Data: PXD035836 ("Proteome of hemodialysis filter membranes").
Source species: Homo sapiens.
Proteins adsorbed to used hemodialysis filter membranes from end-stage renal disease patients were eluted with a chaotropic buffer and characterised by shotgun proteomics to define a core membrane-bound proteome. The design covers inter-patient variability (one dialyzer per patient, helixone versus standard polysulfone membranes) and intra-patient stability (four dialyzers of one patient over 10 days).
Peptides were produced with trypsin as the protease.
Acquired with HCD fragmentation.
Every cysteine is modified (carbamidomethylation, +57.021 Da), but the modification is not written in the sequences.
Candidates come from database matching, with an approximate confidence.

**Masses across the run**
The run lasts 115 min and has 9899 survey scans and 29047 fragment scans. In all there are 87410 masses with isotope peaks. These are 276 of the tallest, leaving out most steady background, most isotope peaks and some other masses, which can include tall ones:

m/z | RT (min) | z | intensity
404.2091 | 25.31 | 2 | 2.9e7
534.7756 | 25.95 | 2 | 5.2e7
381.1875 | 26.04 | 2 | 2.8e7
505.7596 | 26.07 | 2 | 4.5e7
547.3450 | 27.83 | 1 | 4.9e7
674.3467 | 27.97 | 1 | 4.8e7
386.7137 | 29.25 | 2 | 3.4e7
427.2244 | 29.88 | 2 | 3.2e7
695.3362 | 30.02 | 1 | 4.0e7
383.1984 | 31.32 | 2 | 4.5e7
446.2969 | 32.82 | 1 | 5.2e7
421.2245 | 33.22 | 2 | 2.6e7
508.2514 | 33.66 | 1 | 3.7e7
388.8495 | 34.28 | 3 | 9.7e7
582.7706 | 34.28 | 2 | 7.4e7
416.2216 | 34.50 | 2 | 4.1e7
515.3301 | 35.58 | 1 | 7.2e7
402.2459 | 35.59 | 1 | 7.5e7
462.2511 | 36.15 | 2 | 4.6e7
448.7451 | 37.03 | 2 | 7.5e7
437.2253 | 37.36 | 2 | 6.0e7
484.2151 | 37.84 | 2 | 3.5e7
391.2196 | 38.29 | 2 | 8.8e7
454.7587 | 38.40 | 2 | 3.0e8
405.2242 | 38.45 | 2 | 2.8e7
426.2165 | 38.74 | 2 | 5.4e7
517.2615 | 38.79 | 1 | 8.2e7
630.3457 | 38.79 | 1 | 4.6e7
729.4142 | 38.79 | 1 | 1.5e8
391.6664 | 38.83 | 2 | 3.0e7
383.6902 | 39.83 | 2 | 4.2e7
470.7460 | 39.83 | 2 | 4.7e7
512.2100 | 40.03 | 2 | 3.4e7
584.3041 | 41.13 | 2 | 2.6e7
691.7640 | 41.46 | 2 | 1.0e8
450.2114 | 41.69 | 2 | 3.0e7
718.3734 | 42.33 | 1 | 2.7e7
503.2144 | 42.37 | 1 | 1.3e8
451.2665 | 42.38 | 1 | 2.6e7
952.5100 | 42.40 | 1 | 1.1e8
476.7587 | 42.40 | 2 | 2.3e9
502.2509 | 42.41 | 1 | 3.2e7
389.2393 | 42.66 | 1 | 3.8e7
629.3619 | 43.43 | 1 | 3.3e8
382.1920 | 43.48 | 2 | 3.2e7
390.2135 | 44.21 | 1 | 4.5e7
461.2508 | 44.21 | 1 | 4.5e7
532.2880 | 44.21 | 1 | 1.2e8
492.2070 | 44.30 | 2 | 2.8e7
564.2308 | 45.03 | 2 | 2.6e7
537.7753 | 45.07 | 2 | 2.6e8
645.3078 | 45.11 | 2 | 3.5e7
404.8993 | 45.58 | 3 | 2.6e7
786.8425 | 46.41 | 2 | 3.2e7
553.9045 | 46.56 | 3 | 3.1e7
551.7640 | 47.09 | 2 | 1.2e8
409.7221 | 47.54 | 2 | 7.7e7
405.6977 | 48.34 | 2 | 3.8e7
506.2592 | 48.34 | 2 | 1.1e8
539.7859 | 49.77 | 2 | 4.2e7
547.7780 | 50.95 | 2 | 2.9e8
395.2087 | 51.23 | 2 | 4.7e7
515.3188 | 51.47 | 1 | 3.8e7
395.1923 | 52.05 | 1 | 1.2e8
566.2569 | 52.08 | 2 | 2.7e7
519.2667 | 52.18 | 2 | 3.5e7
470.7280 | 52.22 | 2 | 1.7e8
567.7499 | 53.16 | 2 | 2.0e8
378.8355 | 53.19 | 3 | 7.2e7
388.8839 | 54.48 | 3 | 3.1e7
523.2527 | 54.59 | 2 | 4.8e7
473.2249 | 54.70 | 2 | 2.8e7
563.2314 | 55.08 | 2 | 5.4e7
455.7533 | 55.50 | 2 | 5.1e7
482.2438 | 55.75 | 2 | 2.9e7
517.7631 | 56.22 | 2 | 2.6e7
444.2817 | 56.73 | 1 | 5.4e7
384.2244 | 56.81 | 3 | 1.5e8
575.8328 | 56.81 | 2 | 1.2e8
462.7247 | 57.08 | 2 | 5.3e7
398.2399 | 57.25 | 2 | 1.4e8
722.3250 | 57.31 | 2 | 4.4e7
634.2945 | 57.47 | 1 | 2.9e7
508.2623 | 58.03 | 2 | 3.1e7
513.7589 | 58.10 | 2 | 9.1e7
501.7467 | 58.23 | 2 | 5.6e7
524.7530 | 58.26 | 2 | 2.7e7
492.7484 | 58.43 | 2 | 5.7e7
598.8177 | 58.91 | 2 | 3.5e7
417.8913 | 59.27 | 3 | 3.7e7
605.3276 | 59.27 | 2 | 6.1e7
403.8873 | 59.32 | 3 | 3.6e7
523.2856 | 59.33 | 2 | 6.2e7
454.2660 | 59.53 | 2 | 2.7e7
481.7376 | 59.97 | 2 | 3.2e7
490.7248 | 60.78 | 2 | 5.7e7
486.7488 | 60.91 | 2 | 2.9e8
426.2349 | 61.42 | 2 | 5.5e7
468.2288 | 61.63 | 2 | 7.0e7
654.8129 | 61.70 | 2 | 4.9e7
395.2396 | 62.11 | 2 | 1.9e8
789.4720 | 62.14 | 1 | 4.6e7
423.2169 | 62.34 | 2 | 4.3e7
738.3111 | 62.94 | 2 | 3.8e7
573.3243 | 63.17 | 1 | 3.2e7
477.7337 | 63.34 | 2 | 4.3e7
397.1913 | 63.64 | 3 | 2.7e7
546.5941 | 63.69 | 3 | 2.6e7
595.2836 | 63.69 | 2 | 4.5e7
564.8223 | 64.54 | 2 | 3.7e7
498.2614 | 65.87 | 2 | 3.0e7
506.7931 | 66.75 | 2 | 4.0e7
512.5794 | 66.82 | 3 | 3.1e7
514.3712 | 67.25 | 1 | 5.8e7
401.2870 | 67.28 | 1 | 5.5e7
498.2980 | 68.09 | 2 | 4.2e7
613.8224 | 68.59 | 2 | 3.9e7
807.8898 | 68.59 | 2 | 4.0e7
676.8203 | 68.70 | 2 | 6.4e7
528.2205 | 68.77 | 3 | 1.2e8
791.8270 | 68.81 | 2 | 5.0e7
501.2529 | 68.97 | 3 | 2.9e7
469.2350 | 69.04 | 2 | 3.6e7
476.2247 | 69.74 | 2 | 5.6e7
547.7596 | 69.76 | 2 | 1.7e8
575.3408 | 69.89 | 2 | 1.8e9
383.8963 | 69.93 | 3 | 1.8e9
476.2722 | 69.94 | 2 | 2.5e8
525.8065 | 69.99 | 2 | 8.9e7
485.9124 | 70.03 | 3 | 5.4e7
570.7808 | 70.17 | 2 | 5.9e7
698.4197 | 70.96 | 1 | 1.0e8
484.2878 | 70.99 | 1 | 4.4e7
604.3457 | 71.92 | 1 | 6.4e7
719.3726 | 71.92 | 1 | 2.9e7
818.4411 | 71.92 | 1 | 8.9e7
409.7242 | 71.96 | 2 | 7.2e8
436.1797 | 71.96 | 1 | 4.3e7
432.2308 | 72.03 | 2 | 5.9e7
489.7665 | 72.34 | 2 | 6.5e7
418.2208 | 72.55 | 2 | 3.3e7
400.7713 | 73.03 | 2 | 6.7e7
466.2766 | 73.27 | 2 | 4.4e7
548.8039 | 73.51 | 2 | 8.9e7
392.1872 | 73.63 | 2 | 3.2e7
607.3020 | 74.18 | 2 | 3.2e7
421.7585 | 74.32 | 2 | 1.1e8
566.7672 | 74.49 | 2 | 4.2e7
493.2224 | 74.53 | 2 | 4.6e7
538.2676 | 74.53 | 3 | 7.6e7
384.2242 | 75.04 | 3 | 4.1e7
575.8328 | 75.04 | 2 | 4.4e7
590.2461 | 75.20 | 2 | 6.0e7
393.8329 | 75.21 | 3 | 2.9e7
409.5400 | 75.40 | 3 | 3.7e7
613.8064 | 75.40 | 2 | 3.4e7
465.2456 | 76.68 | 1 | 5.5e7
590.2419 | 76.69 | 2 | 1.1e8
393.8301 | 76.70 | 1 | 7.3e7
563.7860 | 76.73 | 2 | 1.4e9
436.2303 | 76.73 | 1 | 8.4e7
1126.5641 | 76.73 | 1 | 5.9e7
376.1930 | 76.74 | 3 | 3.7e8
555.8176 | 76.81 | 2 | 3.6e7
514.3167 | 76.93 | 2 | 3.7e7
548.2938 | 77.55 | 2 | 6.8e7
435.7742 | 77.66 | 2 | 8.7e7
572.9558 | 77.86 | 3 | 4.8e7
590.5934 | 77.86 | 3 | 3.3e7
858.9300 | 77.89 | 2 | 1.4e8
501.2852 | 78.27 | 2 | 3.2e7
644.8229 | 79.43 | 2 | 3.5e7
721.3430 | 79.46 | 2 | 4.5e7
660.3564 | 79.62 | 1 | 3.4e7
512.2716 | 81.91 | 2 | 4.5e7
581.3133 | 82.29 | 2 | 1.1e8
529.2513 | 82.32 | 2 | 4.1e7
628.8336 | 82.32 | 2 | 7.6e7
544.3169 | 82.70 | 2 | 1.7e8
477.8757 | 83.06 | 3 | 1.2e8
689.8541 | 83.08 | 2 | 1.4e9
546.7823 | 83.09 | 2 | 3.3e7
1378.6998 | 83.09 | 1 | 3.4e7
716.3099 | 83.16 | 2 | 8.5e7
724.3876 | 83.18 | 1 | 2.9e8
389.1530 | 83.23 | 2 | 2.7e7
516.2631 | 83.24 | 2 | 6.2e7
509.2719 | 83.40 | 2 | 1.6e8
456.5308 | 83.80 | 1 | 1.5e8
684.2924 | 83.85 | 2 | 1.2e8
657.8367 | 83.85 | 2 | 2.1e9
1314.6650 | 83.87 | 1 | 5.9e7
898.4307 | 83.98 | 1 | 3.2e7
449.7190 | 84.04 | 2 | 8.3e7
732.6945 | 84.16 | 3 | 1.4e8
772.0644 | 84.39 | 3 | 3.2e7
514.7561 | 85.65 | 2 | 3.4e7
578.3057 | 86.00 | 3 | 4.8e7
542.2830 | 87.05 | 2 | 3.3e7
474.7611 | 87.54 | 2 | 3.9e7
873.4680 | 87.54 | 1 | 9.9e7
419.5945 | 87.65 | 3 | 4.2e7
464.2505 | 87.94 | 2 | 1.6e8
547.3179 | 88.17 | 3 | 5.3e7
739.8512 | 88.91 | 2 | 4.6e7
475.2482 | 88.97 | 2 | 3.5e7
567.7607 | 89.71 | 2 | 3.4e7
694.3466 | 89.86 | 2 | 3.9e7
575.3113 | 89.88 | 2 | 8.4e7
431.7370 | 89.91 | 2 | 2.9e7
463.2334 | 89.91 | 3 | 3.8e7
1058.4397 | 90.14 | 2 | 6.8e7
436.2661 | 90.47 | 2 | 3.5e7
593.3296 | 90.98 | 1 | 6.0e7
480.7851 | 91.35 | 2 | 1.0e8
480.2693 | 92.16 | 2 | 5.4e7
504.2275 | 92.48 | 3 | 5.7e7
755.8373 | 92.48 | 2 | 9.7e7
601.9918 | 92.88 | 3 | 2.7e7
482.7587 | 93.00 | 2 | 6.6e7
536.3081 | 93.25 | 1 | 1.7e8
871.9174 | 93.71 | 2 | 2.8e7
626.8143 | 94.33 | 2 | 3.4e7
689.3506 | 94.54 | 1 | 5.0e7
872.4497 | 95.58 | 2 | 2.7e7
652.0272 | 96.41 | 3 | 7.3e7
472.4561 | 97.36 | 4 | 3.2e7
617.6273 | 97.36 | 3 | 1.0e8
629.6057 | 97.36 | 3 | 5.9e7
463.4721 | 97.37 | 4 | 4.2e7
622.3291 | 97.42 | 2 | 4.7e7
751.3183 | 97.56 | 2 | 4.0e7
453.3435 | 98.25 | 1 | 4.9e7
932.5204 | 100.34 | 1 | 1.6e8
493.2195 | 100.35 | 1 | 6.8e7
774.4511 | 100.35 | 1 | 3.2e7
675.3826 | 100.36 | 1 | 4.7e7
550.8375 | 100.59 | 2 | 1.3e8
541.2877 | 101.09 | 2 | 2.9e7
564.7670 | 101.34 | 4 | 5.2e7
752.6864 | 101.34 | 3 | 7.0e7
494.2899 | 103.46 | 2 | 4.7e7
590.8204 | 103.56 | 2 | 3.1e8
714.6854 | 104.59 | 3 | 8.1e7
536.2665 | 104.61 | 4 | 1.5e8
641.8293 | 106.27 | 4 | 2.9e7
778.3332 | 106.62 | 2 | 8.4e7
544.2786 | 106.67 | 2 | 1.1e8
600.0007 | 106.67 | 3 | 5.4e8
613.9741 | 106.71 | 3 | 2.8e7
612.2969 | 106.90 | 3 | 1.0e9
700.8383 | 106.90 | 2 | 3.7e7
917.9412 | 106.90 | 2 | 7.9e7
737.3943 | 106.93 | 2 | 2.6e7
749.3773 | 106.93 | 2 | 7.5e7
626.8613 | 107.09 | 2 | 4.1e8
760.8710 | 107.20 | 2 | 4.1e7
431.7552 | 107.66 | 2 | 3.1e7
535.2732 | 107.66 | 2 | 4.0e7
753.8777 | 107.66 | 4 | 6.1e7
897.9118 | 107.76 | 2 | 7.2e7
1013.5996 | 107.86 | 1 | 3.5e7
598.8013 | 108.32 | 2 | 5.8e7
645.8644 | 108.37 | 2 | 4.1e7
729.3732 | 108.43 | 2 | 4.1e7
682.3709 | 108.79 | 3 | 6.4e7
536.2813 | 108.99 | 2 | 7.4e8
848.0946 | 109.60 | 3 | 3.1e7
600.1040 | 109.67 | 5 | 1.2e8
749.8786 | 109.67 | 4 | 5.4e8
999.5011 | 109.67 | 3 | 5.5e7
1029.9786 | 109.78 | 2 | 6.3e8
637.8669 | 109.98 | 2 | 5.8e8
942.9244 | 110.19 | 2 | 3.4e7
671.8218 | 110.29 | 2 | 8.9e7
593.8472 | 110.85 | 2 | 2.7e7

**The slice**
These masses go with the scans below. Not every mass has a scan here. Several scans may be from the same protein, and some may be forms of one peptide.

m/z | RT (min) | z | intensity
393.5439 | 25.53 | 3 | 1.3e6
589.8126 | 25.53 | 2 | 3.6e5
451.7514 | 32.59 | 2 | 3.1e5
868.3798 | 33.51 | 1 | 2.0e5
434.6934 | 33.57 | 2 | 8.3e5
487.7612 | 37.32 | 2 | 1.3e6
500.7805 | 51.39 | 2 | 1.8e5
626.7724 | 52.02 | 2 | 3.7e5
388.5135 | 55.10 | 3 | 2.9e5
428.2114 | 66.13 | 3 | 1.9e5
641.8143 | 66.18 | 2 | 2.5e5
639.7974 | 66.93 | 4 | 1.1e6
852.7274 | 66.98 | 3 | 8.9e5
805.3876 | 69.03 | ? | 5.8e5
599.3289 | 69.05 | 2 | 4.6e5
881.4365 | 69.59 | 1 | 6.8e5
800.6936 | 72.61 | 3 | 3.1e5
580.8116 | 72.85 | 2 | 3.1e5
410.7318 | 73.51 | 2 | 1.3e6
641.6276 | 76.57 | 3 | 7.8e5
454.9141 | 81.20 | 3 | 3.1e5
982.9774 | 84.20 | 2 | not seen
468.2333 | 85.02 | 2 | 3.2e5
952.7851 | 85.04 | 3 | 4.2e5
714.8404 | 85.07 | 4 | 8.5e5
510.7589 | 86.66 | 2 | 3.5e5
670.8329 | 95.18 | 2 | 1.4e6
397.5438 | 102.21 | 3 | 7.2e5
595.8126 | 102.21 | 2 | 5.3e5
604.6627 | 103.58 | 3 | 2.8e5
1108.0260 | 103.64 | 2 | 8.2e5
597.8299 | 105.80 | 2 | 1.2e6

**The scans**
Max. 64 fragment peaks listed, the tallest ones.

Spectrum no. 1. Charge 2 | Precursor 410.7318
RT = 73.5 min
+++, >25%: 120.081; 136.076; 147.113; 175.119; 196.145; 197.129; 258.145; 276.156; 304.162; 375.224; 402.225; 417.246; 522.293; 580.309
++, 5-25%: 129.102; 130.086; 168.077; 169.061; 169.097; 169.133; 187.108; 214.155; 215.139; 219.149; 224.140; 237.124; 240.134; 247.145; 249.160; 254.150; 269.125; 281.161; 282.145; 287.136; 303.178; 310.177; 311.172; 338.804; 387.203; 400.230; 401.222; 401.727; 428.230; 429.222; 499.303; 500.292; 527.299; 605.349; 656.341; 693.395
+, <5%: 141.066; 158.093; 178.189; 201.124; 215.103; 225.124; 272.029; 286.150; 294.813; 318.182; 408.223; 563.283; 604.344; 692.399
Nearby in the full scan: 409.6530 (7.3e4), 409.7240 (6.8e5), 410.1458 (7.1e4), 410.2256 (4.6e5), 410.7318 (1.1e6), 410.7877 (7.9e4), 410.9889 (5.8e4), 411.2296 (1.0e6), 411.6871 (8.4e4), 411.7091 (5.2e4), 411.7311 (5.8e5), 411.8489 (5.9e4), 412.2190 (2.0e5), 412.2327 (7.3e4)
Call: QGIFVEK
Confidence: firm, 99%
Competing matches: none
Ions assigned:
* 147.11 = y1
* 276.16 = y2
* 375.22 = y3
* 522.29 = y4
* 692.40 = y6
* 129.10 = y1-H2O
* 130.09 = y1-NH3
* 258.15 = y2-H2O
* 168.08 = b2-H2O
* 169.06 = b2-NH3
* 281.16 = b3-H2O
* 282.15 = b3-NH3
* 428.23 = b4-H2O
* 527.30 = b5-H2O
* 656.34 = b6-H2O
* 158.09 = a2
* 401.73 = precursor-H2O(2+)
* 318.18 = int. GIF
* 120.08 = imm F

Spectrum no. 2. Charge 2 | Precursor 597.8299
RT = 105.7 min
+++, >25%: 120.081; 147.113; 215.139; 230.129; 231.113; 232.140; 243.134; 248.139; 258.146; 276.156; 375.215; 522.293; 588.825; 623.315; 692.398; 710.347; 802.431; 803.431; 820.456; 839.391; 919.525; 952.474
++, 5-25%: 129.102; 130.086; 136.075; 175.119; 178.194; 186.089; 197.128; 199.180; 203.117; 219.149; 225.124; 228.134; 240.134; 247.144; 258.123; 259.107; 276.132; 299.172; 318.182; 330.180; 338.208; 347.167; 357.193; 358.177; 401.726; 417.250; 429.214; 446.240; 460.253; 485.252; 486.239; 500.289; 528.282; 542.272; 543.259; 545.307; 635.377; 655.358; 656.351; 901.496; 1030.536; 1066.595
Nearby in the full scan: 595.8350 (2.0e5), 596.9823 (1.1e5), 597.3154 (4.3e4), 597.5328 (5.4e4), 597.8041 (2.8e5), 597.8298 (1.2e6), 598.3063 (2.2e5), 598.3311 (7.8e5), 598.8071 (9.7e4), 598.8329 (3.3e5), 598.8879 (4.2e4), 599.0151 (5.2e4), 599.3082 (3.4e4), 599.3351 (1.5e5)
Against scan 1, this peptide measures about 374.20 Da heavier. Recurring here: scan 1's y1, y2, y4 and y6.
Call: QFVQGIFVEK
Confidence: firm, 99%
Competing matches: none
Ions assigned:
* 147.11 = y1
* 276.16 = y2
* 522.29 = y4
* 635.38 = y5
* 692.40 = y6
* 820.46 = y7
* 919.53 = y8
* 1066.60 = y9
* 276.13 = b2
* 129.10 = y1-H2O
* 130.09 = y1-NH3
* 258.15 = y2-H2O
* 803.43 = y7-NH3
* 401.73 = y7-H2O(2+)
* 258.12 = b2-H2O
* 259.11 = b2-NH3
* 357.19 = b3-H2O
* 358.18 = b3-NH3
* 485.25 = b4-H2O
* 486.24 = b4-NH3
* 542.27 = b5-H2O
* 543.26 = b5-NH3
* 655.36 = b6-H2O
* 802.43 = b7-H2O
* 901.50 = b8-H2O
* 1030.54 = b9-H2O
* 248.14 = a2
* 588.83 = precursor-H2O(2+)
* 186.09 = int. QG
* 219.15 = int. FV-CO
* 228.13 = int. VQ
* 247.14 = int. FV
* 299.17 = int. QGI
* 318.18 = int. GIF
* 417.25 = int. GIFV
* 446.24 = int. QGIF
* 120.08 = imm F

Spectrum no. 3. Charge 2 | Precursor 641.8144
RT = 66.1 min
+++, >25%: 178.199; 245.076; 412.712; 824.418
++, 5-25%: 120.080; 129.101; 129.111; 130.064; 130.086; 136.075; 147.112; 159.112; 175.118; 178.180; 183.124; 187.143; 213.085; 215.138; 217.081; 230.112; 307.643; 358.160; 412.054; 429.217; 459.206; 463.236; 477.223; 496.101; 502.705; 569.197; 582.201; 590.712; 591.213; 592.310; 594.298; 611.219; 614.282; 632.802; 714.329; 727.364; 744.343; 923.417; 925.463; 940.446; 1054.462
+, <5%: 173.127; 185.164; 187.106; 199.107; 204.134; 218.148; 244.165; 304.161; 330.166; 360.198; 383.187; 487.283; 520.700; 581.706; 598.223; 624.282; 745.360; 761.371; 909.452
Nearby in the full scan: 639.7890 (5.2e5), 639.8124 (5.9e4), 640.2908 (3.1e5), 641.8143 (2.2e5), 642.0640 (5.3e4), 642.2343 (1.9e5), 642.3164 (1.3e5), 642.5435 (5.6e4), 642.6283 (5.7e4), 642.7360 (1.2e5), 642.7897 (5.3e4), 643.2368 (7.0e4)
Call: DELTPLHCAAR
Confidence: firm, 99%
Competing matches: none
Ions assigned:
* 175.12 = y1
* 477.22 = y4
* 614.28 = y5
* 307.64 = y5(2+)
* 727.36 = y6
* 824.42 = y7
* 412.71 = y7(2+)
* 925.46 = y8
* 463.24 = y8(2+)
* 245.08 = b2
* 358.16 = b3
* 459.21 = b4
* 217.08 = a2
* 330.17 = a3
* 632.80 = precursor-H2O(2+)
* 187.14 = int. LT-CO
* 199.11 = int. TP
* 215.14 = int. LT

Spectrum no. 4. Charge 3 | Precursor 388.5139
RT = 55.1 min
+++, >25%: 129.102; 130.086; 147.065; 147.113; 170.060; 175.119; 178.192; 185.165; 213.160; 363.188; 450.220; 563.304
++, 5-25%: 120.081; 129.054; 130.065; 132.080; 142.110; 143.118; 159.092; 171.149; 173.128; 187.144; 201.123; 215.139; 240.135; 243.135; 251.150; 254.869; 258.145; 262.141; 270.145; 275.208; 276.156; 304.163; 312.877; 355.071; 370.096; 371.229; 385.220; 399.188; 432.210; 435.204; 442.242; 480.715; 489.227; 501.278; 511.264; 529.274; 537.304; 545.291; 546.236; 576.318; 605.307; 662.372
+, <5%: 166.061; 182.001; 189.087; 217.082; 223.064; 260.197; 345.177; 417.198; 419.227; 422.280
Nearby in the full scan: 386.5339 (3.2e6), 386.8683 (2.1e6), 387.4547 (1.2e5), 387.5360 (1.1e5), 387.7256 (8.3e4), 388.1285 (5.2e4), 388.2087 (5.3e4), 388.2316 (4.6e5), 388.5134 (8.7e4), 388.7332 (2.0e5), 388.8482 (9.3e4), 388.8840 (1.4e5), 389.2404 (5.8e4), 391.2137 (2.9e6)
Call: not identified

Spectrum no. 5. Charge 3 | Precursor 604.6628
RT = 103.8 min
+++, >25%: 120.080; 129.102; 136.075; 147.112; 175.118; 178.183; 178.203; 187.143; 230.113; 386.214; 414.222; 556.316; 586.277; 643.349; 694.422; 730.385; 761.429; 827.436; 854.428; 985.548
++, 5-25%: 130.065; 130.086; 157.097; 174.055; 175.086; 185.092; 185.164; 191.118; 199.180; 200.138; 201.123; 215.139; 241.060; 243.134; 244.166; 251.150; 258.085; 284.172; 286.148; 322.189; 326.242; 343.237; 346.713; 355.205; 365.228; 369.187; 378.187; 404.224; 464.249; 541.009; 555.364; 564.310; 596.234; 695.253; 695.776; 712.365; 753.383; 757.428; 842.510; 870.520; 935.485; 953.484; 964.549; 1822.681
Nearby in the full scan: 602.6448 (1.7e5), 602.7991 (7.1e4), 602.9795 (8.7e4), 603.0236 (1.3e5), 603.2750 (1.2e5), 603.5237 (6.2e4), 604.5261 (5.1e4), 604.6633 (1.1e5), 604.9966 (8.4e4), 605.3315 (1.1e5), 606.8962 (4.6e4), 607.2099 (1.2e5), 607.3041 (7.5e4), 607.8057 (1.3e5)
Call: SGFPR[Dimethyl]ALIDPSSGLPNR
Confidence: fair, 80%
Competing matches: other (speculative, 20%)
Ions assigned:
* 175.12 = y1
* 386.21 = y3
* 556.32 = y5
* 643.35 = y6
* 730.39 = y7
* 827.44 = y8
* 414.22 = y8(2+)
* 757.43 = b7
* 870.52 = b8
* 985.55 = b9
* 369.19 = y3-NH3
* 712.37 = y7-H2O
* 694.42 = int. PR[Dimethyl]ALID
* 120.08 = imm F

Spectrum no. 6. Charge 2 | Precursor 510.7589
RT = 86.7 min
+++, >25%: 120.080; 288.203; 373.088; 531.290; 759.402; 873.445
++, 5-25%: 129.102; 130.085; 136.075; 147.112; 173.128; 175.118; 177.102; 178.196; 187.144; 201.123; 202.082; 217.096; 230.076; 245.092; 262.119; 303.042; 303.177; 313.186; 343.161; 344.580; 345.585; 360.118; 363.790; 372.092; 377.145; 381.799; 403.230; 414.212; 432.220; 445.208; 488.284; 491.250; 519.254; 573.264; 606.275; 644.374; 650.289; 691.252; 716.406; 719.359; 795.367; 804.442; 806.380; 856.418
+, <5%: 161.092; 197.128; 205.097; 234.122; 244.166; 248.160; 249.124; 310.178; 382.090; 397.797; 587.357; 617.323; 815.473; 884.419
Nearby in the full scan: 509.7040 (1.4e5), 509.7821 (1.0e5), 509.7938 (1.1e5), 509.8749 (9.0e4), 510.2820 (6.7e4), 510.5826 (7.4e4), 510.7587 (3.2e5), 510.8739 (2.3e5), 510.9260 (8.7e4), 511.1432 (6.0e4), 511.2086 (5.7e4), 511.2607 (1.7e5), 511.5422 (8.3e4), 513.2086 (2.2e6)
Call: FNDLQDLR
Confidence: firm, 99%
Competing matches: none
Ions assigned:
* 175.12 = y1
* 288.20 = y2
* 403.23 = y3
* 531.29 = y4
* 644.37 = y5
* 759.40 = y6
* 873.45 = y7
* 262.12 = b2
* 377.15 = b3
* 856.42 = y7-NH3
* 245.09 = b2-NH3
* 360.12 = b3-NH3
* 234.12 = a2
* 202.08 = int. ND-CO
* 230.08 = int. ND
* 343.16 = int. NDL
* 120.08 = imm F

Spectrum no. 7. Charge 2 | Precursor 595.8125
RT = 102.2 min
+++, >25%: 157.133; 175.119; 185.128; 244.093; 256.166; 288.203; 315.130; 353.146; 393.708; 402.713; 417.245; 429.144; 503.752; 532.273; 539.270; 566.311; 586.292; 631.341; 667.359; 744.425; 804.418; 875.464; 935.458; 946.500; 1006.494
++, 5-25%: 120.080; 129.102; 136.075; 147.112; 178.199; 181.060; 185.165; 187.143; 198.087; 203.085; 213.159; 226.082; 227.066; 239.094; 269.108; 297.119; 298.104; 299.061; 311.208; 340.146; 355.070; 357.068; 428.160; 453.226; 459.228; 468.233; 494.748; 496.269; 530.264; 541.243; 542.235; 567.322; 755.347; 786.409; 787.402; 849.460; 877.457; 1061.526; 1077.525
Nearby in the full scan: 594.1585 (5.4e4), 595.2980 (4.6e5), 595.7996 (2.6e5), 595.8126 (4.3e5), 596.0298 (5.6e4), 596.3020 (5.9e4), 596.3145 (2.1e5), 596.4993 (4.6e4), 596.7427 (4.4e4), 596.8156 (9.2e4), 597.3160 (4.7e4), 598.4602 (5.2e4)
Call: LAAMHTLFMR
Confidence: firm, 99%
Competing matches: none
Ions assigned:
* 175.12 = y1
* 453.23 = y3
* 566.31 = y4
* 667.36 = y5
* 804.42 = y6
* 402.71 = y6(2+)
* 935.46 = y7
* 468.23 = y7(2+)
* 1006.49 = y8
* 503.75 = y8(2+)
* 1077.53 = y9
* 539.27 = y9(2+)
* 185.13 = b2
* 256.17 = b3
* 786.41 = y6-H2O
* 393.71 = y6-H2O(2+)
* 459.23 = y7-H2O(2+)
* 494.75 = y8-H2O(2+)
* 530.26 = y9-H2O(2+)
* 157.13 = a2
* 203.09 = int. AM
* 269.11 = int. MH
* 340.15 = int. AMH
* 120.08 = imm F
Apparently also in the isolation window: QDAMLVDELR, 2+, precursor 595.30. Ions: b2 244.09, y2 288.20, b3 315.13, y3 417.25, y4 532.27, y5 631.34, y6 744.43, y7 875.46, y8 946.50, y9 1061.53

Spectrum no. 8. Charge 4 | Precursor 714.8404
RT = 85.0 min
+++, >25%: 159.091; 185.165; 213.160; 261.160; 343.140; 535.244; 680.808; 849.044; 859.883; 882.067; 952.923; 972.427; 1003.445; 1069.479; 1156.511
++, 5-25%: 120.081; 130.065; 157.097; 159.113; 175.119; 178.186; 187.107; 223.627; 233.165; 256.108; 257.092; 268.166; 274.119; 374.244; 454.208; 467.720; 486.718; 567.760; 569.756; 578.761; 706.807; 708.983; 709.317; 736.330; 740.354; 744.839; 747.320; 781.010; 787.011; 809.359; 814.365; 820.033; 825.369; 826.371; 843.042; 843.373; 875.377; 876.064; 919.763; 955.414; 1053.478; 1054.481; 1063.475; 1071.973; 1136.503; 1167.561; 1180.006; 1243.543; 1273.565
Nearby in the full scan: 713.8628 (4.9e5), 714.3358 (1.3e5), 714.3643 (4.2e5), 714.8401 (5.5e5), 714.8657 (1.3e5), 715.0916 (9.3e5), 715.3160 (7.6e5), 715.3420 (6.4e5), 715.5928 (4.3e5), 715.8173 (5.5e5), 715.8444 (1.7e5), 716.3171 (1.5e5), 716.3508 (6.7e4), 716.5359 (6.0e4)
Call: VLVSVSEHTWTEQPEAESSQADRDR
Confidence: firm, 99%
Competing matches: none
Ions assigned:
* 175.12 = y1
* 223.63 = y3(2+)
* 467.72 = y8(2+)
* 1063.48 = y9
* 567.76 = y10(2+)
* 680.81 = y12(2+)
* 454.21 = y12(3+)
* 744.84 = y13(2+)
* 809.36 = y14(2+)
* 859.88 = y15(2+)
* 952.92 = y16(2+)
* 1003.45 = y17(2+)
* 1071.97 = y18(2+)
* 1136.50 = y19(2+)
* 1180.01 = y20(2+)
* 787.01 = y20(3+)
* 820.03 = y21(3+)
* 849.04 = y22(3+)
* 882.07 = y23(3+)
* 919.76 = y24(3+)
* 213.16 = b2
* 736.33 = y13-NH3(2+)
* 740.35 = b13-NH3(2+)
* 185.17 = a2
* 159.11 = int. VS-CO
* 187.11 = int. VS
* 159.09 = imm W

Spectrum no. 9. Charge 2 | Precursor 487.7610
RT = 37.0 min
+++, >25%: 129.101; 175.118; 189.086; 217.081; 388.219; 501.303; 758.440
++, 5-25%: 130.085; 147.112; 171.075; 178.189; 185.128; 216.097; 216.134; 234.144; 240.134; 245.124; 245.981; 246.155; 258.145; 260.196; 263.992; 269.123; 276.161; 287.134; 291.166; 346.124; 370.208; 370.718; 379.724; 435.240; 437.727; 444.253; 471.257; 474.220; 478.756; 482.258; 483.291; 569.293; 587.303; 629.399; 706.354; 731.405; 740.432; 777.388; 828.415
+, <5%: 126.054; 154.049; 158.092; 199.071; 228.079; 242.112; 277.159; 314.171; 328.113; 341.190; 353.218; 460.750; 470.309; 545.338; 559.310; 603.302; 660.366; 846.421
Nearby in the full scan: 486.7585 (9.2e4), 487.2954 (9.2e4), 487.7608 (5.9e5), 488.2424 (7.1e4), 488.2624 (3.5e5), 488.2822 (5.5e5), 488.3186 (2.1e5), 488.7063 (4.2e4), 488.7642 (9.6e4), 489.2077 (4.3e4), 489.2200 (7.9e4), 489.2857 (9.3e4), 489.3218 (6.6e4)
Call: SEEKLPGSK
Confidence: firm, 99%
Competing matches: none
Ions assigned:
* 147.11 = y1
* 234.14 = y2
* 291.17 = y3
* 388.22 = y4
* 501.30 = y5
* 629.40 = y6
* 758.44 = y7
* 379.72 = y7(2+)
* 217.08 = b2
* 346.12 = b3
* 474.22 = b4
* 587.30 = b5
* 828.42 = b8
* 129.10 = y1-H2O
* 130.09 = y1-NH3
* 216.13 = y2-H2O
* 370.21 = y4-H2O
* 483.29 = y5-H2O
* 740.43 = y7-H2O
* 370.72 = y7-H2O(2+)
* 435.24 = y8-H2O(2+)
* 199.07 = b2-H2O
* 328.11 = b3-H2O
* 569.29 = b5-H2O
* 189.09 = a2
* 559.31 = a5
* 478.76 = precursor-H2O(2+)
* 240.13 = int. EK-H2O
* 242.11 = int. PGS
* 258.15 = int. EK

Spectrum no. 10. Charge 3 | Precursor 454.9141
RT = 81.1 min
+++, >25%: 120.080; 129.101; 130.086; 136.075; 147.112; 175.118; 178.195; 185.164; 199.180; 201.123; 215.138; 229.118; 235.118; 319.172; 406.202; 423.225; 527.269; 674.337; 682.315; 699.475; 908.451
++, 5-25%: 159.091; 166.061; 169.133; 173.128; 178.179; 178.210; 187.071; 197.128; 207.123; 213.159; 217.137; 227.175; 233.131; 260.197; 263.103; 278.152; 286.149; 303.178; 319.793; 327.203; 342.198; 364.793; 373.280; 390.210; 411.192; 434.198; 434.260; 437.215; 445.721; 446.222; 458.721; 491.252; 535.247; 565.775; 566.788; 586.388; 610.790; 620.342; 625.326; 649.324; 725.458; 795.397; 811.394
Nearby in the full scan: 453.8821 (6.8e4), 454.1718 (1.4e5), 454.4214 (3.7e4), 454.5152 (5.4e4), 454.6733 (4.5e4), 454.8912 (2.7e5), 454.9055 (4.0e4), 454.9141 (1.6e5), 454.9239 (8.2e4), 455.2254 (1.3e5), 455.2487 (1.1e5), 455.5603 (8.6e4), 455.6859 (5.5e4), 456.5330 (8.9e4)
Call: IVEIPHFASHGR
Confidence: firm, 98%
Competing matches: none
Ions assigned:
* 175.12 = y1
* 527.27 = y5
* 674.34 = y6
* 811.39 = y7
* 406.20 = y7(2+)
* 908.45 = y8
* 625.33 = y11(2+)
* 213.16 = b2
* 342.20 = b3
* 445.72 = y8-H2O(2+)
* 446.22 = y8-NH3(2+)
* 566.79 = y10-H2O(2+)
* 185.16 = a2
* 120.08 = imm F

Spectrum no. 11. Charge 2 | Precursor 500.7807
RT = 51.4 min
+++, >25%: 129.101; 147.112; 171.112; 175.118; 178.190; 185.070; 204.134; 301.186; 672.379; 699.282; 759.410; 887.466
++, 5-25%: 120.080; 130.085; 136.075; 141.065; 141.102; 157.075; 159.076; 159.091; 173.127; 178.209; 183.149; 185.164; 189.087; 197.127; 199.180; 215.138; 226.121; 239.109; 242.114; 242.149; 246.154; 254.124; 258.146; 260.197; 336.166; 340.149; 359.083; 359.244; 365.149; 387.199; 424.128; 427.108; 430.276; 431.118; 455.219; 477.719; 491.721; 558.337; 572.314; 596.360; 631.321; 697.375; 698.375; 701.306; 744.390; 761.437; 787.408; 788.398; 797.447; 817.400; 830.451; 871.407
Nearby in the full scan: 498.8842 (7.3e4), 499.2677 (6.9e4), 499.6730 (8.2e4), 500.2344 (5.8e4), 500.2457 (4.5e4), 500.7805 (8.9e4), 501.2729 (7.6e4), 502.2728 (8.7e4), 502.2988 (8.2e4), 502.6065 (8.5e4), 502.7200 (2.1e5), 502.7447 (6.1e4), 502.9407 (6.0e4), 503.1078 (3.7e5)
Call: LGASNQALAR
Confidence: firm, 99%
Competing matches: none
Ions assigned:
* 175.12 = y1
* 246.15 = y2
* 359.24 = y3
* 430.28 = y4
* 558.34 = y5
* 672.38 = y6
* 759.41 = y7
* 830.45 = y8
* 887.47 = y9
* 171.11 = b2
* 242.15 = b3

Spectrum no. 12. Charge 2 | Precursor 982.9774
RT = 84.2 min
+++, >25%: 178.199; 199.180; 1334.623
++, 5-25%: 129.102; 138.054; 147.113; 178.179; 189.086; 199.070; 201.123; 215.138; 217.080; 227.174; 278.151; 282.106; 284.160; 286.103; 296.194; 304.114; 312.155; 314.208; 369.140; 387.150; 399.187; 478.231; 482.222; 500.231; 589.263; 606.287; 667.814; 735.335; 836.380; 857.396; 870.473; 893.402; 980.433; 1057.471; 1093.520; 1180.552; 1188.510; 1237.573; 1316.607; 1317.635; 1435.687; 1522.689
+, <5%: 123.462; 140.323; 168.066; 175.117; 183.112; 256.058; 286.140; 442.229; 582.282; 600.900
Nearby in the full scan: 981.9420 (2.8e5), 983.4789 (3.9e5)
Call: ILSESTPGSLSGTEQAEMK
Confidence: firm, 99%
Competing matches: none
Ions assigned:
* 147.11 = y1
* 278.15 = y2
* 478.23 = y4
* 606.29 = y5
* 735.34 = y6
* 836.38 = y7
* 893.40 = y8
* 980.43 = y9
* 1093.52 = y10
* 1180.55 = y11
* 1237.57 = y12
* 1334.62 = y13
* 667.81 = y13(2+)
* 1435.69 = y14
* 1522.69 = y15
* 227.17 = b2
* 314.21 = b3
* 129.10 = y1-H2O
* 589.26 = y5-NH3
* 1316.61 = y13-H2O
* 296.19 = b3-H2O
* 199.18 = a2
* 183.11 = int. LS-H2O
* 189.09 = int. ST
* 199.07 = int. SE-H2O
* 201.12 = int. LS
* 217.08 = int. SE
* 286.10 = int. SES-H2O
* 286.14 = int. STP
* 304.11 = int. SES
* 442.23 = int. PGSLS

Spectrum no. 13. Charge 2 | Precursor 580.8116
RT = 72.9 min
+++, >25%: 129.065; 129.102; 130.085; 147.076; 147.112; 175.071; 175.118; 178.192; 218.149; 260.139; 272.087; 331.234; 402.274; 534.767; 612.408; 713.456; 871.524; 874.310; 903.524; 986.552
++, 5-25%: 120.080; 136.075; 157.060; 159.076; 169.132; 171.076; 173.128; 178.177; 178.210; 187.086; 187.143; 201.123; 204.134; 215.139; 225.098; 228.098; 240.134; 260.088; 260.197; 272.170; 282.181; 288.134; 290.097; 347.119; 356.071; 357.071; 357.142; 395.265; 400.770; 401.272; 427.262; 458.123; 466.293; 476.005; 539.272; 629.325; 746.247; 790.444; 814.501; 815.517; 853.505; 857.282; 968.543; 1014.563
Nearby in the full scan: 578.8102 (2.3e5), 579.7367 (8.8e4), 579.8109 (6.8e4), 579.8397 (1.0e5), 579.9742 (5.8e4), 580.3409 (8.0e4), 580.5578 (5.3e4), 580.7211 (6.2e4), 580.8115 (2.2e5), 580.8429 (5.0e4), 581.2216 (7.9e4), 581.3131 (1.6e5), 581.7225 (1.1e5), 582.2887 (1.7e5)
Call: SSDGTTPLAIAK
Confidence: firm, 99%
Competing matches: none
Ions assigned:
* 147.11 = y1
* 218.15 = y2
* 331.23 = y3
* 402.27 = y4
* 612.41 = y6
* 713.46 = y7
* 814.50 = y8
* 871.52 = y9
* 986.55 = y10
* 175.07 = b2
* 290.10 = b3
* 347.12 = b4
* 129.10 = y1-H2O
* 130.09 = y1-NH3
* 201.12 = y2-NH3
* 853.51 = y9-H2O
* 427.26 = y9-H2O(2+)
* 968.54 = y10-H2O
* 157.06 = b2-H2O
* 272.09 = b3-H2O
* 147.08 = a2
* 159.08 = int. GT
* 260.09 = int. SDG
* 282.18 = int. PLA
* 395.27 = int. PLAI

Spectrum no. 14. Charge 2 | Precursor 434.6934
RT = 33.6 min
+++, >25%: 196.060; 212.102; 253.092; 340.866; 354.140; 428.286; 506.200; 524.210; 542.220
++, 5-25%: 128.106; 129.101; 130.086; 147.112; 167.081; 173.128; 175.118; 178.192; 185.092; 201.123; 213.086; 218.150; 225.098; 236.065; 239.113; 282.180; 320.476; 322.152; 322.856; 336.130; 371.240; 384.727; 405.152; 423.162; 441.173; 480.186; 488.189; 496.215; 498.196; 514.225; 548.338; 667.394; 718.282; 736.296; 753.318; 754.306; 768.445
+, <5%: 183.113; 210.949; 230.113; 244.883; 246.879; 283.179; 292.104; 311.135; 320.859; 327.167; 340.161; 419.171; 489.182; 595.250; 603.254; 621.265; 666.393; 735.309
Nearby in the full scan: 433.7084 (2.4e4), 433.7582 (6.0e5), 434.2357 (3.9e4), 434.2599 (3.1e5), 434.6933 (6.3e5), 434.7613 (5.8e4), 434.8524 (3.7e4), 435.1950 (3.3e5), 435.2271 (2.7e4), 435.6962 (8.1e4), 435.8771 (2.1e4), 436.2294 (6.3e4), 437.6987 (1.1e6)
Call: DHTSTPNP
Confidence: firm, 99%
Competing matches: none
Ions assigned:
* 230.11 = y2
* 327.17 = y3
* 253.09 = b2
* 354.14 = b3
* 441.17 = b4
* 542.22 = b5
* 753.32 = b7
* 212.10 = y2-H2O
* 213.09 = y2-NH3
* 336.13 = b3-H2O
* 423.16 = b4-H2O
* 524.21 = b5-H2O
* 621.27 = b6-H2O
* 311.14 = b6-H2O(2+)
* 735.31 = b7-H2O
* 736.30 = b7-NH3
* 225.10 = a2
* 514.23 = a5
* 239.11 = int. HT

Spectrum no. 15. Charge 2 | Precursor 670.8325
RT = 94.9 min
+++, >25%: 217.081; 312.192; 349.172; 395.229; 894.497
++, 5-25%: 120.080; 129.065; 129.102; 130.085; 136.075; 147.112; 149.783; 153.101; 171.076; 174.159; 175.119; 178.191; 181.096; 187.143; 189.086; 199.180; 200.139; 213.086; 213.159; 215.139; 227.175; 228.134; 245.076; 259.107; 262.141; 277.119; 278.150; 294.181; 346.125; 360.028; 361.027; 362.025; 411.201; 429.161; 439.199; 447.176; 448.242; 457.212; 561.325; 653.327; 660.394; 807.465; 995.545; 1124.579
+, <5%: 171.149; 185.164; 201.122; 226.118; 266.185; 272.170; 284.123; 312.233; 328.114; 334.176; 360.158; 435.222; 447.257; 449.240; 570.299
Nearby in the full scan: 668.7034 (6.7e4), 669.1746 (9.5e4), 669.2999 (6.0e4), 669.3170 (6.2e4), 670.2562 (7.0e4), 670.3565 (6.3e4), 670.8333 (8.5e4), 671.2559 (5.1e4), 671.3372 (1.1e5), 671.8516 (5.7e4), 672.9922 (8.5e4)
Call: TDETSFVLVSDK
Confidence: firm, 99%
Competing matches: none
Ions assigned:
* 147.11 = y1
* 262.14 = y2
* 349.17 = y3
* 448.24 = y4
* 561.33 = y5
* 660.39 = y6
* 807.47 = y7
* 894.50 = y8
* 995.55 = y9
* 1124.58 = y10
* 217.08 = b2
* 346.13 = b3
* 447.18 = b4
* 129.10 = y1-H2O
* 130.09 = y1-NH3
* 395.23 = y7-H2O(2+)
* 328.11 = b3-H2O
* 429.16 = b4-H2O
* 189.09 = a2
* 185.16 = int. VL-CO
* 213.16 = int. VL
* 245.08 = int. DE
* 334.18 = int. SFV
* 435.22 = int. TSFV
* 120.08 = imm F

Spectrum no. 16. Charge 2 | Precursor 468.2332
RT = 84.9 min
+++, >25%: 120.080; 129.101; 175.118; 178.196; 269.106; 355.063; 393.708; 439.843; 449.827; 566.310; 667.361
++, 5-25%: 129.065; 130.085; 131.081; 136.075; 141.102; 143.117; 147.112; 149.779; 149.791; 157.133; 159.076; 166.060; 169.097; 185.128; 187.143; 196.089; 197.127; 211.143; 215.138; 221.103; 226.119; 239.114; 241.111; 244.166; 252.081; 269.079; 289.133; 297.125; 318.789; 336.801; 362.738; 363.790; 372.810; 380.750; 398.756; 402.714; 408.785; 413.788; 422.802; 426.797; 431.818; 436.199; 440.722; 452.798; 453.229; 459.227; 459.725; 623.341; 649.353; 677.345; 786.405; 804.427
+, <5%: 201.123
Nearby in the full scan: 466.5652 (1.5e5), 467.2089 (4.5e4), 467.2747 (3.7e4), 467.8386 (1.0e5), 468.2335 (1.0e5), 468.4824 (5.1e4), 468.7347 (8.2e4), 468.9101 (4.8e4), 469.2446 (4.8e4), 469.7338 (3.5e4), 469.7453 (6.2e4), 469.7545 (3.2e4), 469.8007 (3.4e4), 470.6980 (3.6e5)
Against scan 7, the neutral mass is about 255.16 Da lighter. Recurring here: scan 7's y1, y3, y4, y5, y6 and y6(2+).
Call: MHTLFMR
Confidence: firm, 98%
Competing matches: none
Ions assigned:
* 175.12 = y1
* 453.23 = y3
* 566.31 = y4
* 667.36 = y5
* 804.43 = y6
* 402.71 = y6(2+)
* 269.11 = b2
* 289.13 = y2-NH3
* 436.20 = y3-NH3
* 649.35 = y5-H2O
* 786.41 = y6-H2O
* 393.71 = y6-H2O(2+)
* 241.11 = a2
* 459.23 = precursor-H2O(2+)
* 459.73 = precursor-NH3(2+)
* 187.14 = int. TL-CO
* 197.13 = int. TL-H2O
* 215.14 = int. TL
* 221.10 = int. HT-H2O
* 239.11 = int. HT
* 120.08 = imm F

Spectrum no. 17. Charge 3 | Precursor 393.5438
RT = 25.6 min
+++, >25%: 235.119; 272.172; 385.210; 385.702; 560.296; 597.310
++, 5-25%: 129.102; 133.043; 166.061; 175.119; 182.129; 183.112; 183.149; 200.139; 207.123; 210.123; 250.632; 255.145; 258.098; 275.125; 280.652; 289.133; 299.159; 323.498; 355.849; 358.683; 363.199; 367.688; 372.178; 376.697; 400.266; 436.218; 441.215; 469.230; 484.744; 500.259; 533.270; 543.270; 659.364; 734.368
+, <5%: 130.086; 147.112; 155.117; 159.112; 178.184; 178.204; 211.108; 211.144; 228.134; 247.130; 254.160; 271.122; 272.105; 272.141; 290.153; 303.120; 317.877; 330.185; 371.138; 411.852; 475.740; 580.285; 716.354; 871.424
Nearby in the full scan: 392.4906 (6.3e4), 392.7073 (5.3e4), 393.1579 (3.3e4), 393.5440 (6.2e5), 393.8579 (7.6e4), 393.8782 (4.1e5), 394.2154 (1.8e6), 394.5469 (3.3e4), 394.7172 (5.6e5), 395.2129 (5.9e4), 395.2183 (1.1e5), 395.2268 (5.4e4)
Call: IPPHHPHTSR
Confidence: firm, 99%
Competing matches: none
Ions assigned:
* 175.12 = y1
* 363.20 = y3
* 500.26 = y4
* 250.63 = y4(2+)
* 597.31 = y5
* 299.16 = y5(2+)
* 734.37 = y6
* 367.69 = y6(2+)
* 871.42 = y7
* 436.22 = y7(2+)
* 484.74 = y8(2+)
* 323.50 = y8(3+)
* 533.27 = y9(2+)
* 355.85 = y9(3+)
* 211.14 = b2
* 580.29 = y5-NH3
* 290.15 = y5-H2O(2+)
* 716.35 = y6-H2O
* 358.68 = y6-H2O(2+)
* 475.74 = y8-H2O(2+)
* 183.15 = a2
* 372.18 = int. PHH
* 469.23 = int. PPHH

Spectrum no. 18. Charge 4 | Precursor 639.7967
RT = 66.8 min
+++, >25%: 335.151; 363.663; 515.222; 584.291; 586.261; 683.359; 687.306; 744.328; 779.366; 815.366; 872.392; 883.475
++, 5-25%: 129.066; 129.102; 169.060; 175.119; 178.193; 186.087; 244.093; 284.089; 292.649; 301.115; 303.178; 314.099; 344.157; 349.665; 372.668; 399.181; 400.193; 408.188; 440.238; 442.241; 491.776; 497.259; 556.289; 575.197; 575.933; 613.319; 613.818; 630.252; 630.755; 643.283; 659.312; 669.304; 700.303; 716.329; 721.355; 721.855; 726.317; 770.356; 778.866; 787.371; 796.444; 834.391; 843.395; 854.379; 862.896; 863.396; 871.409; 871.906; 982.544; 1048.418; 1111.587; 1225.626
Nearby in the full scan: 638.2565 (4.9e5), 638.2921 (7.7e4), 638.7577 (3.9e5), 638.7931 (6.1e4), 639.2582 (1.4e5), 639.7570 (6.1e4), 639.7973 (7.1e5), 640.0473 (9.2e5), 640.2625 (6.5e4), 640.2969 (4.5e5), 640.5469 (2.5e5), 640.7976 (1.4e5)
Call: RQDDATGAGQDSENEVSLVSGHQR
Confidence: firm, 99%
Competing matches: none
Ions assigned:
* 175.12 = y1
* 303.18 = y2
* 440.24 = y3
* 497.26 = y4
* 584.29 = y5
* 292.65 = y5(2+)
* 683.36 = y6
* 796.44 = y7
* 883.48 = y8
* 442.24 = y8(2+)
* 982.54 = y9
* 491.78 = y9(2+)
* 1111.59 = y10
* 1225.63 = y11
* 613.32 = y11(2+)
* 721.36 = y13(2+)
* 778.87 = y14(2+)
* 871.41 = y16(2+)
* 400.19 = b3
* 515.22 = b4
* 586.26 = b5
* 687.31 = b6
* 344.16 = b6(2+)
* 744.33 = b7
* 372.67 = b7(2+)
* 815.37 = b8
* 408.19 = b8(2+)
* 872.39 = b9
* 770.36 = y14-NH3(2+)
* 834.39 = y15-NH3(2+)
* 862.90 = y16-NH3(2+)
* 335.15 = b6-H2O(2+)
* 726.32 = b7-H2O
* 363.66 = b7-H2O(2+)
* 399.18 = b8-H2O(2+)
* 854.38 = b9-H2O
* 659.31 = a6
* 716.33 = a7
* 787.37 = a8
* 129.07 = int. GA
* 186.09 = int. GQ
* 244.09 = int. QD
* 301.12 = int. GQD
* 613.82 = y11(2+) M+1
* 721.86 = y13(2+) M+1
* 779.37 = y14(2+) M+1
* 863.40 = y16-NH3(2+) M+1
* 871.91 = y16(2+) M+1

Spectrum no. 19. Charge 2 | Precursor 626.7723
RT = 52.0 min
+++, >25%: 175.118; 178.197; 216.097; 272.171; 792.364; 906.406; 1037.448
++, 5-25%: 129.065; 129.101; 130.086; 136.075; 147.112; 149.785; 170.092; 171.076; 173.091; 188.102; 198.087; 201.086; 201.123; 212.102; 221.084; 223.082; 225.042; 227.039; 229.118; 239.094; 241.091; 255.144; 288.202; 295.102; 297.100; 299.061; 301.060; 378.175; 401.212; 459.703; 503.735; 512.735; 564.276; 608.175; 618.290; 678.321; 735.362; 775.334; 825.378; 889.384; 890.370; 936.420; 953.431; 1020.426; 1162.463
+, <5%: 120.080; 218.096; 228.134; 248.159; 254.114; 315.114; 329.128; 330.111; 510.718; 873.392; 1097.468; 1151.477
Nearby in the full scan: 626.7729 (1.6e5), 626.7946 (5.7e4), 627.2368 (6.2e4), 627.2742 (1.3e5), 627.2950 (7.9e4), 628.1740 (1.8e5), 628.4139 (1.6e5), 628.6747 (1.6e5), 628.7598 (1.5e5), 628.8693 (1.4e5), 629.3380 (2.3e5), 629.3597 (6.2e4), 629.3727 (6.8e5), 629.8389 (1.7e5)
Call: TNMNNNYEPR
Confidence: firm, 99%
Competing matches: none
Ions assigned:
* 175.12 = y1
* 272.17 = y2
* 401.21 = y3
* 564.28 = y4
* 678.32 = y5
* 792.36 = y6
* 906.41 = y7
* 1037.45 = y8
* 1151.48 = y9
* 216.10 = b2
* 255.14 = y2-NH3
* 775.33 = y6-NH3
* 889.38 = y7-NH3
* 1020.43 = y8-NH3
* 510.72 = y8-NH3(2+)
* 198.09 = b2-H2O
* 329.13 = b3-H2O
* 330.11 = b3-NH3
* 188.10 = a2
* 136.08 = imm Y

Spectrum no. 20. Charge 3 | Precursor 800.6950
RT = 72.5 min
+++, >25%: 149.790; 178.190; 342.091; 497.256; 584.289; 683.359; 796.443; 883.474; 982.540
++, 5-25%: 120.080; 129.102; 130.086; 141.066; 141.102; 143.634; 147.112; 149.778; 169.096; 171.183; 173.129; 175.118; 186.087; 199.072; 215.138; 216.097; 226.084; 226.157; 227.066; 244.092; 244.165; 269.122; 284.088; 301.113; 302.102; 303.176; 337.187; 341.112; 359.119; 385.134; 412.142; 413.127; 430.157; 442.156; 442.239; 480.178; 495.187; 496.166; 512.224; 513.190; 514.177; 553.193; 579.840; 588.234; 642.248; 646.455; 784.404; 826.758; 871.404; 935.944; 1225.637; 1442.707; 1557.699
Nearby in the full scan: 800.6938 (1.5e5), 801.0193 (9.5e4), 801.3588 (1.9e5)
Against scan 18, the neutral mass is about 156.09 Da lighter. Shared peaks include scan 18's y5, y6, y7, y8, y8(2+), y9, y11 and y16(2+). Moved by the same mass: scan 18's b3 to 244.09 (b2 here), b4 to 359.12 (b3 here), b5 to 430.16 (b4 here).
Call: QDDATGAGQDSENEVSLVSGHQR
Confidence: firm, 99%
Competing matches: none
Ions assigned:
* 175.12 = y1
* 303.18 = y2
* 497.26 = y4
* 584.29 = y5
* 683.36 = y6
* 796.44 = y7
* 883.47 = y8
* 442.24 = y8(2+)
* 982.54 = y9
* 1225.64 = y11
* 871.40 = y16(2+)
* 244.09 = b2
* 359.12 = b3
* 430.16 = b4
* 226.08 = b2-H2O
* 227.07 = b2-NH3
* 341.11 = b3-H2O
* 342.09 = b3-NH3
* 412.14 = b4-H2O
* 413.13 = b4-NH3
* 513.19 = b5-H2O
* 514.18 = b5-NH3
* 216.10 = a2
* 186.09 = int. GQ
* 301.11 = int. GQD

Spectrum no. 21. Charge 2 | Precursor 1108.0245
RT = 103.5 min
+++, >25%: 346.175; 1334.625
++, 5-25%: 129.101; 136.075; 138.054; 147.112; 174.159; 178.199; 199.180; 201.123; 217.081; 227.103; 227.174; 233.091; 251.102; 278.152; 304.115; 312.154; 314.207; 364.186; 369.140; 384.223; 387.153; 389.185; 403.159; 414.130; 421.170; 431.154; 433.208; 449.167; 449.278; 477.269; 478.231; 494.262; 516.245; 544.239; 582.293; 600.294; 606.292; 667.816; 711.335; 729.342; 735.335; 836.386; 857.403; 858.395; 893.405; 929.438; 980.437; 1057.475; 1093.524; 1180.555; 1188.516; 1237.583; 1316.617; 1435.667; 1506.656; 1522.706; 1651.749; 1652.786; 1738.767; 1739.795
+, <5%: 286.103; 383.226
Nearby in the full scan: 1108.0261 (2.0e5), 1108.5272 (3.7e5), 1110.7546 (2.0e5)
Against scan 12, this peptide measures about 250.09 Da heavier. Recurring here: that scan's y9, y10, y11, y12, y13, y13(2+), y14 and y15. Shifted by that mass: that scan's b2 to 477.27 (b4 here).
Call: YSILSESTPGSLSGTEQAEMK
Confidence: firm, 99%
Competing matches: none
Ions assigned:
* 147.11 = y1
* 278.15 = y2
* 478.23 = y4
* 606.29 = y5
* 735.34 = y6
* 836.39 = y7
* 893.41 = y8
* 980.44 = y9
* 1093.52 = y10
* 1180.56 = y11
* 1237.58 = y12
* 1334.63 = y13
* 667.82 = y13(2+)
* 1435.67 = y14
* 1522.71 = y15
* 1651.75 = y16
* 1738.77 = y17
* 251.10 = b2
* 364.19 = b3
* 477.27 = b4
* 129.10 = y1-H2O
* 389.19 = y3-H2O
* 1316.62 = y13-H2O
* 233.09 = b2-H2O
* 346.18 = b3-H2O
* 449.28 = a4
* 199.18 = int. IL-CO
* 201.12 = int. SI
* 217.08 = int. SE
* 227.17 = int. IL
* 286.10 = int. SES-H2O
* 304.12 = int. SES
* 314.21 = int. SIL
* 136.08 = imm Y

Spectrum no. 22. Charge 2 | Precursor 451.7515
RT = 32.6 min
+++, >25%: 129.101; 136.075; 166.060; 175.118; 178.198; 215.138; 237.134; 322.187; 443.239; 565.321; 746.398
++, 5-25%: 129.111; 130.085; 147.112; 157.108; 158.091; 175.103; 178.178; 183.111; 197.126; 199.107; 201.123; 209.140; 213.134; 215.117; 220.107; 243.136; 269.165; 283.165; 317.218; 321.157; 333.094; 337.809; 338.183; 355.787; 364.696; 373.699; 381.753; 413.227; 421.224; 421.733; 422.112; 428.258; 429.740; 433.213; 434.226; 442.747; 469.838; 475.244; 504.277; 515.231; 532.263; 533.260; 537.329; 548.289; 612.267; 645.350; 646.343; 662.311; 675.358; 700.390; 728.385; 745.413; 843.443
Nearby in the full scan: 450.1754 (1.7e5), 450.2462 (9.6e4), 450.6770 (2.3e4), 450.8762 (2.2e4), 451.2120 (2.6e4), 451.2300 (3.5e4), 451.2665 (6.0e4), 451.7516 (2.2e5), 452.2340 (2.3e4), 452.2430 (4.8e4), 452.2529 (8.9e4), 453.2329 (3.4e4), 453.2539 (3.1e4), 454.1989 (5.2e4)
Call: RTLGHYR
Confidence: firm, 99%
Competing matches: none
Ions assigned:
* 175.12 = y1
* 338.18 = y2
* 475.24 = y3
* 532.26 = y4
* 645.35 = y5
* 746.40 = y6
* 373.70 = y6(2+)
* 428.26 = b4
* 565.32 = b5
* 283.17 = b5(2+)
* 728.39 = b6
* 364.70 = b6(2+)
* 157.11 = y1-H2O
* 158.09 = y1-NH3
* 321.16 = y2-NH3
* 515.23 = y4-NH3
* 548.29 = b5-NH3
* 129.11 = a1
* 537.33 = a5
* 700.39 = a6
* 442.75 = precursor-H2O(2+)
* 443.24 = precursor-NH3(2+)
* 136.08 = imm Y

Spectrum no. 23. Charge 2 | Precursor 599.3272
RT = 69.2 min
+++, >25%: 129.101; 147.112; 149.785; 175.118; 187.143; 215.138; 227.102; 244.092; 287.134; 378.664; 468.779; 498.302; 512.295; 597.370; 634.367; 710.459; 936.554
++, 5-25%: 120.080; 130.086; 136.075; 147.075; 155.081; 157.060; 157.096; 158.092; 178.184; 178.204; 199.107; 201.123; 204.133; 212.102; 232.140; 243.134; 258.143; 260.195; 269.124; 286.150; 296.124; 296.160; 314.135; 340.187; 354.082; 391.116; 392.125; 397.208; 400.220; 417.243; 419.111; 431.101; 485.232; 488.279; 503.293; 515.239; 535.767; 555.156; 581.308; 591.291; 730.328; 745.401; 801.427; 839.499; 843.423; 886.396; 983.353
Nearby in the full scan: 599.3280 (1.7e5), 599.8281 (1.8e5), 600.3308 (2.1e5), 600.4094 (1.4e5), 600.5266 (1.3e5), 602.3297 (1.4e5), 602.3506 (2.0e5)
Call: SSSPELVTHLK
Confidence: firm, 99%
Competing matches: none
Ions assigned:
* 147.11 = y1
* 260.20 = y2
* 498.30 = y4
* 597.37 = y5
* 710.46 = y6
* 839.50 = y7
* 936.55 = y8
* 468.78 = y8(2+)
* 512.30 = y9(2+)
* 129.10 = y1-H2O
* 130.09 = y1-NH3
* 503.29 = y9-H2O(2+)
* 157.06 = b2-H2O
* 244.09 = b3-H2O
* 147.08 = a2
* 296.12 = int. SPE-H2O
* 314.14 = int. SPE
* 340.19 = int. PEL

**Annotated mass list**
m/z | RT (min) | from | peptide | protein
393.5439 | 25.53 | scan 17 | IPPHHPHTSR | PSMF1
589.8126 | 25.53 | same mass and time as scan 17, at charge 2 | IPPHHPHTSR | PSMF1
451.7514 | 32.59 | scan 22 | RTLGHYR | EPX
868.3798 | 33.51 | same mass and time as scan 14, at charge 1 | DHTSTPNP | ANK1
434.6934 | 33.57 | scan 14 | DHTSTPNP | ANK1
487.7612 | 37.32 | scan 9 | SEEKLPGSK | ANK1
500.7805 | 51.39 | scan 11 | LGASNQALAR | EPX
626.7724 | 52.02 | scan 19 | TNMNNNYEPR | C1QB
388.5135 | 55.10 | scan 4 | unknown | -
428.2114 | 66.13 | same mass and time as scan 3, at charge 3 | DELTPLHCAAR | ANK1
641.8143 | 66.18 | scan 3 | DELTPLHCAAR | ANK1
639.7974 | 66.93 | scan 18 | RQDDATGAGQDSENEVSLVSGHQR | ANK1
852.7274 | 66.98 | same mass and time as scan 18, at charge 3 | RQDDATGAGQDSENEVSLVSGHQR | ANK1
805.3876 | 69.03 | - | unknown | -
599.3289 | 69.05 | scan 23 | SSSPELVTHLK | ARHGAP1
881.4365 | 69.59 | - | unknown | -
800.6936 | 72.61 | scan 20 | QDDATGAGQDSENEVSLVSGHQR | ANK1
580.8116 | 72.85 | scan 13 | SSDGTTPLAIAK | ANK1
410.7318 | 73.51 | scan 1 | QGIFVEK | RAP1B (or a close relative)
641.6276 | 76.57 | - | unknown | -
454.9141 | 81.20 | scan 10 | IVEIPHFASHGR | ANK1
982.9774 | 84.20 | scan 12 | ILSESTPGSLSGTEQAEMK | ANK1
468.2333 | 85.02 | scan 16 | MHTLFMR | EPX
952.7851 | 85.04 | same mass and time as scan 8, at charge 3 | VLVSVSEHTWTEQPEAESSQADRDR | ANK1
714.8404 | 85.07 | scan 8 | VLVSVSEHTWTEQPEAESSQADRDR | ANK1
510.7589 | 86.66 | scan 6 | FNDLQDLR | RAP1B (or a close relative)
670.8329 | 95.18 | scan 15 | TDETSFVLVSDK | ANK1
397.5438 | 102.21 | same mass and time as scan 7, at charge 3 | LAAMHTLFMR | EPX
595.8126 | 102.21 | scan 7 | LAAMHTLFMR | EPX
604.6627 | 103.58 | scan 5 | SGFPR[Dimethyl]ALIDPSSGLPNR (uncertain) | PSMF1, if the peptide is right
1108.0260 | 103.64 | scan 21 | YSILSESTPGSLSGTEQAEMK | ANK1
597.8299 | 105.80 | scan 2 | QFVQGIFVEK | RAP1B (or a close relative)

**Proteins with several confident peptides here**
- Scans 1, 2 and 6: 3 peptides of Ras-related protein Rap-1b (RAP1B, P61224). These scans cover residues 22-31 and 90-97 of its 184 residues. Each could also come from a close relative.
- Scans 3, 8, 9, 10, 12, 13, 14, 15, 18, 20 and 21: 11 peptides of Ankyrin-1 (ANK1, P16157). These scans cover residues 271-281, 764-775, 790-801, 990-1001, 1386-1406, 1646-1678, 1753-1777 and 1874-1881 of its 1881 residues.
- Scans 7, 11, 16 and 22: 4 peptides of Eosinophil peroxidase (EPX, P11678). These scans cover residues 160-169, 384-393 and 446-452 of its 715 residues.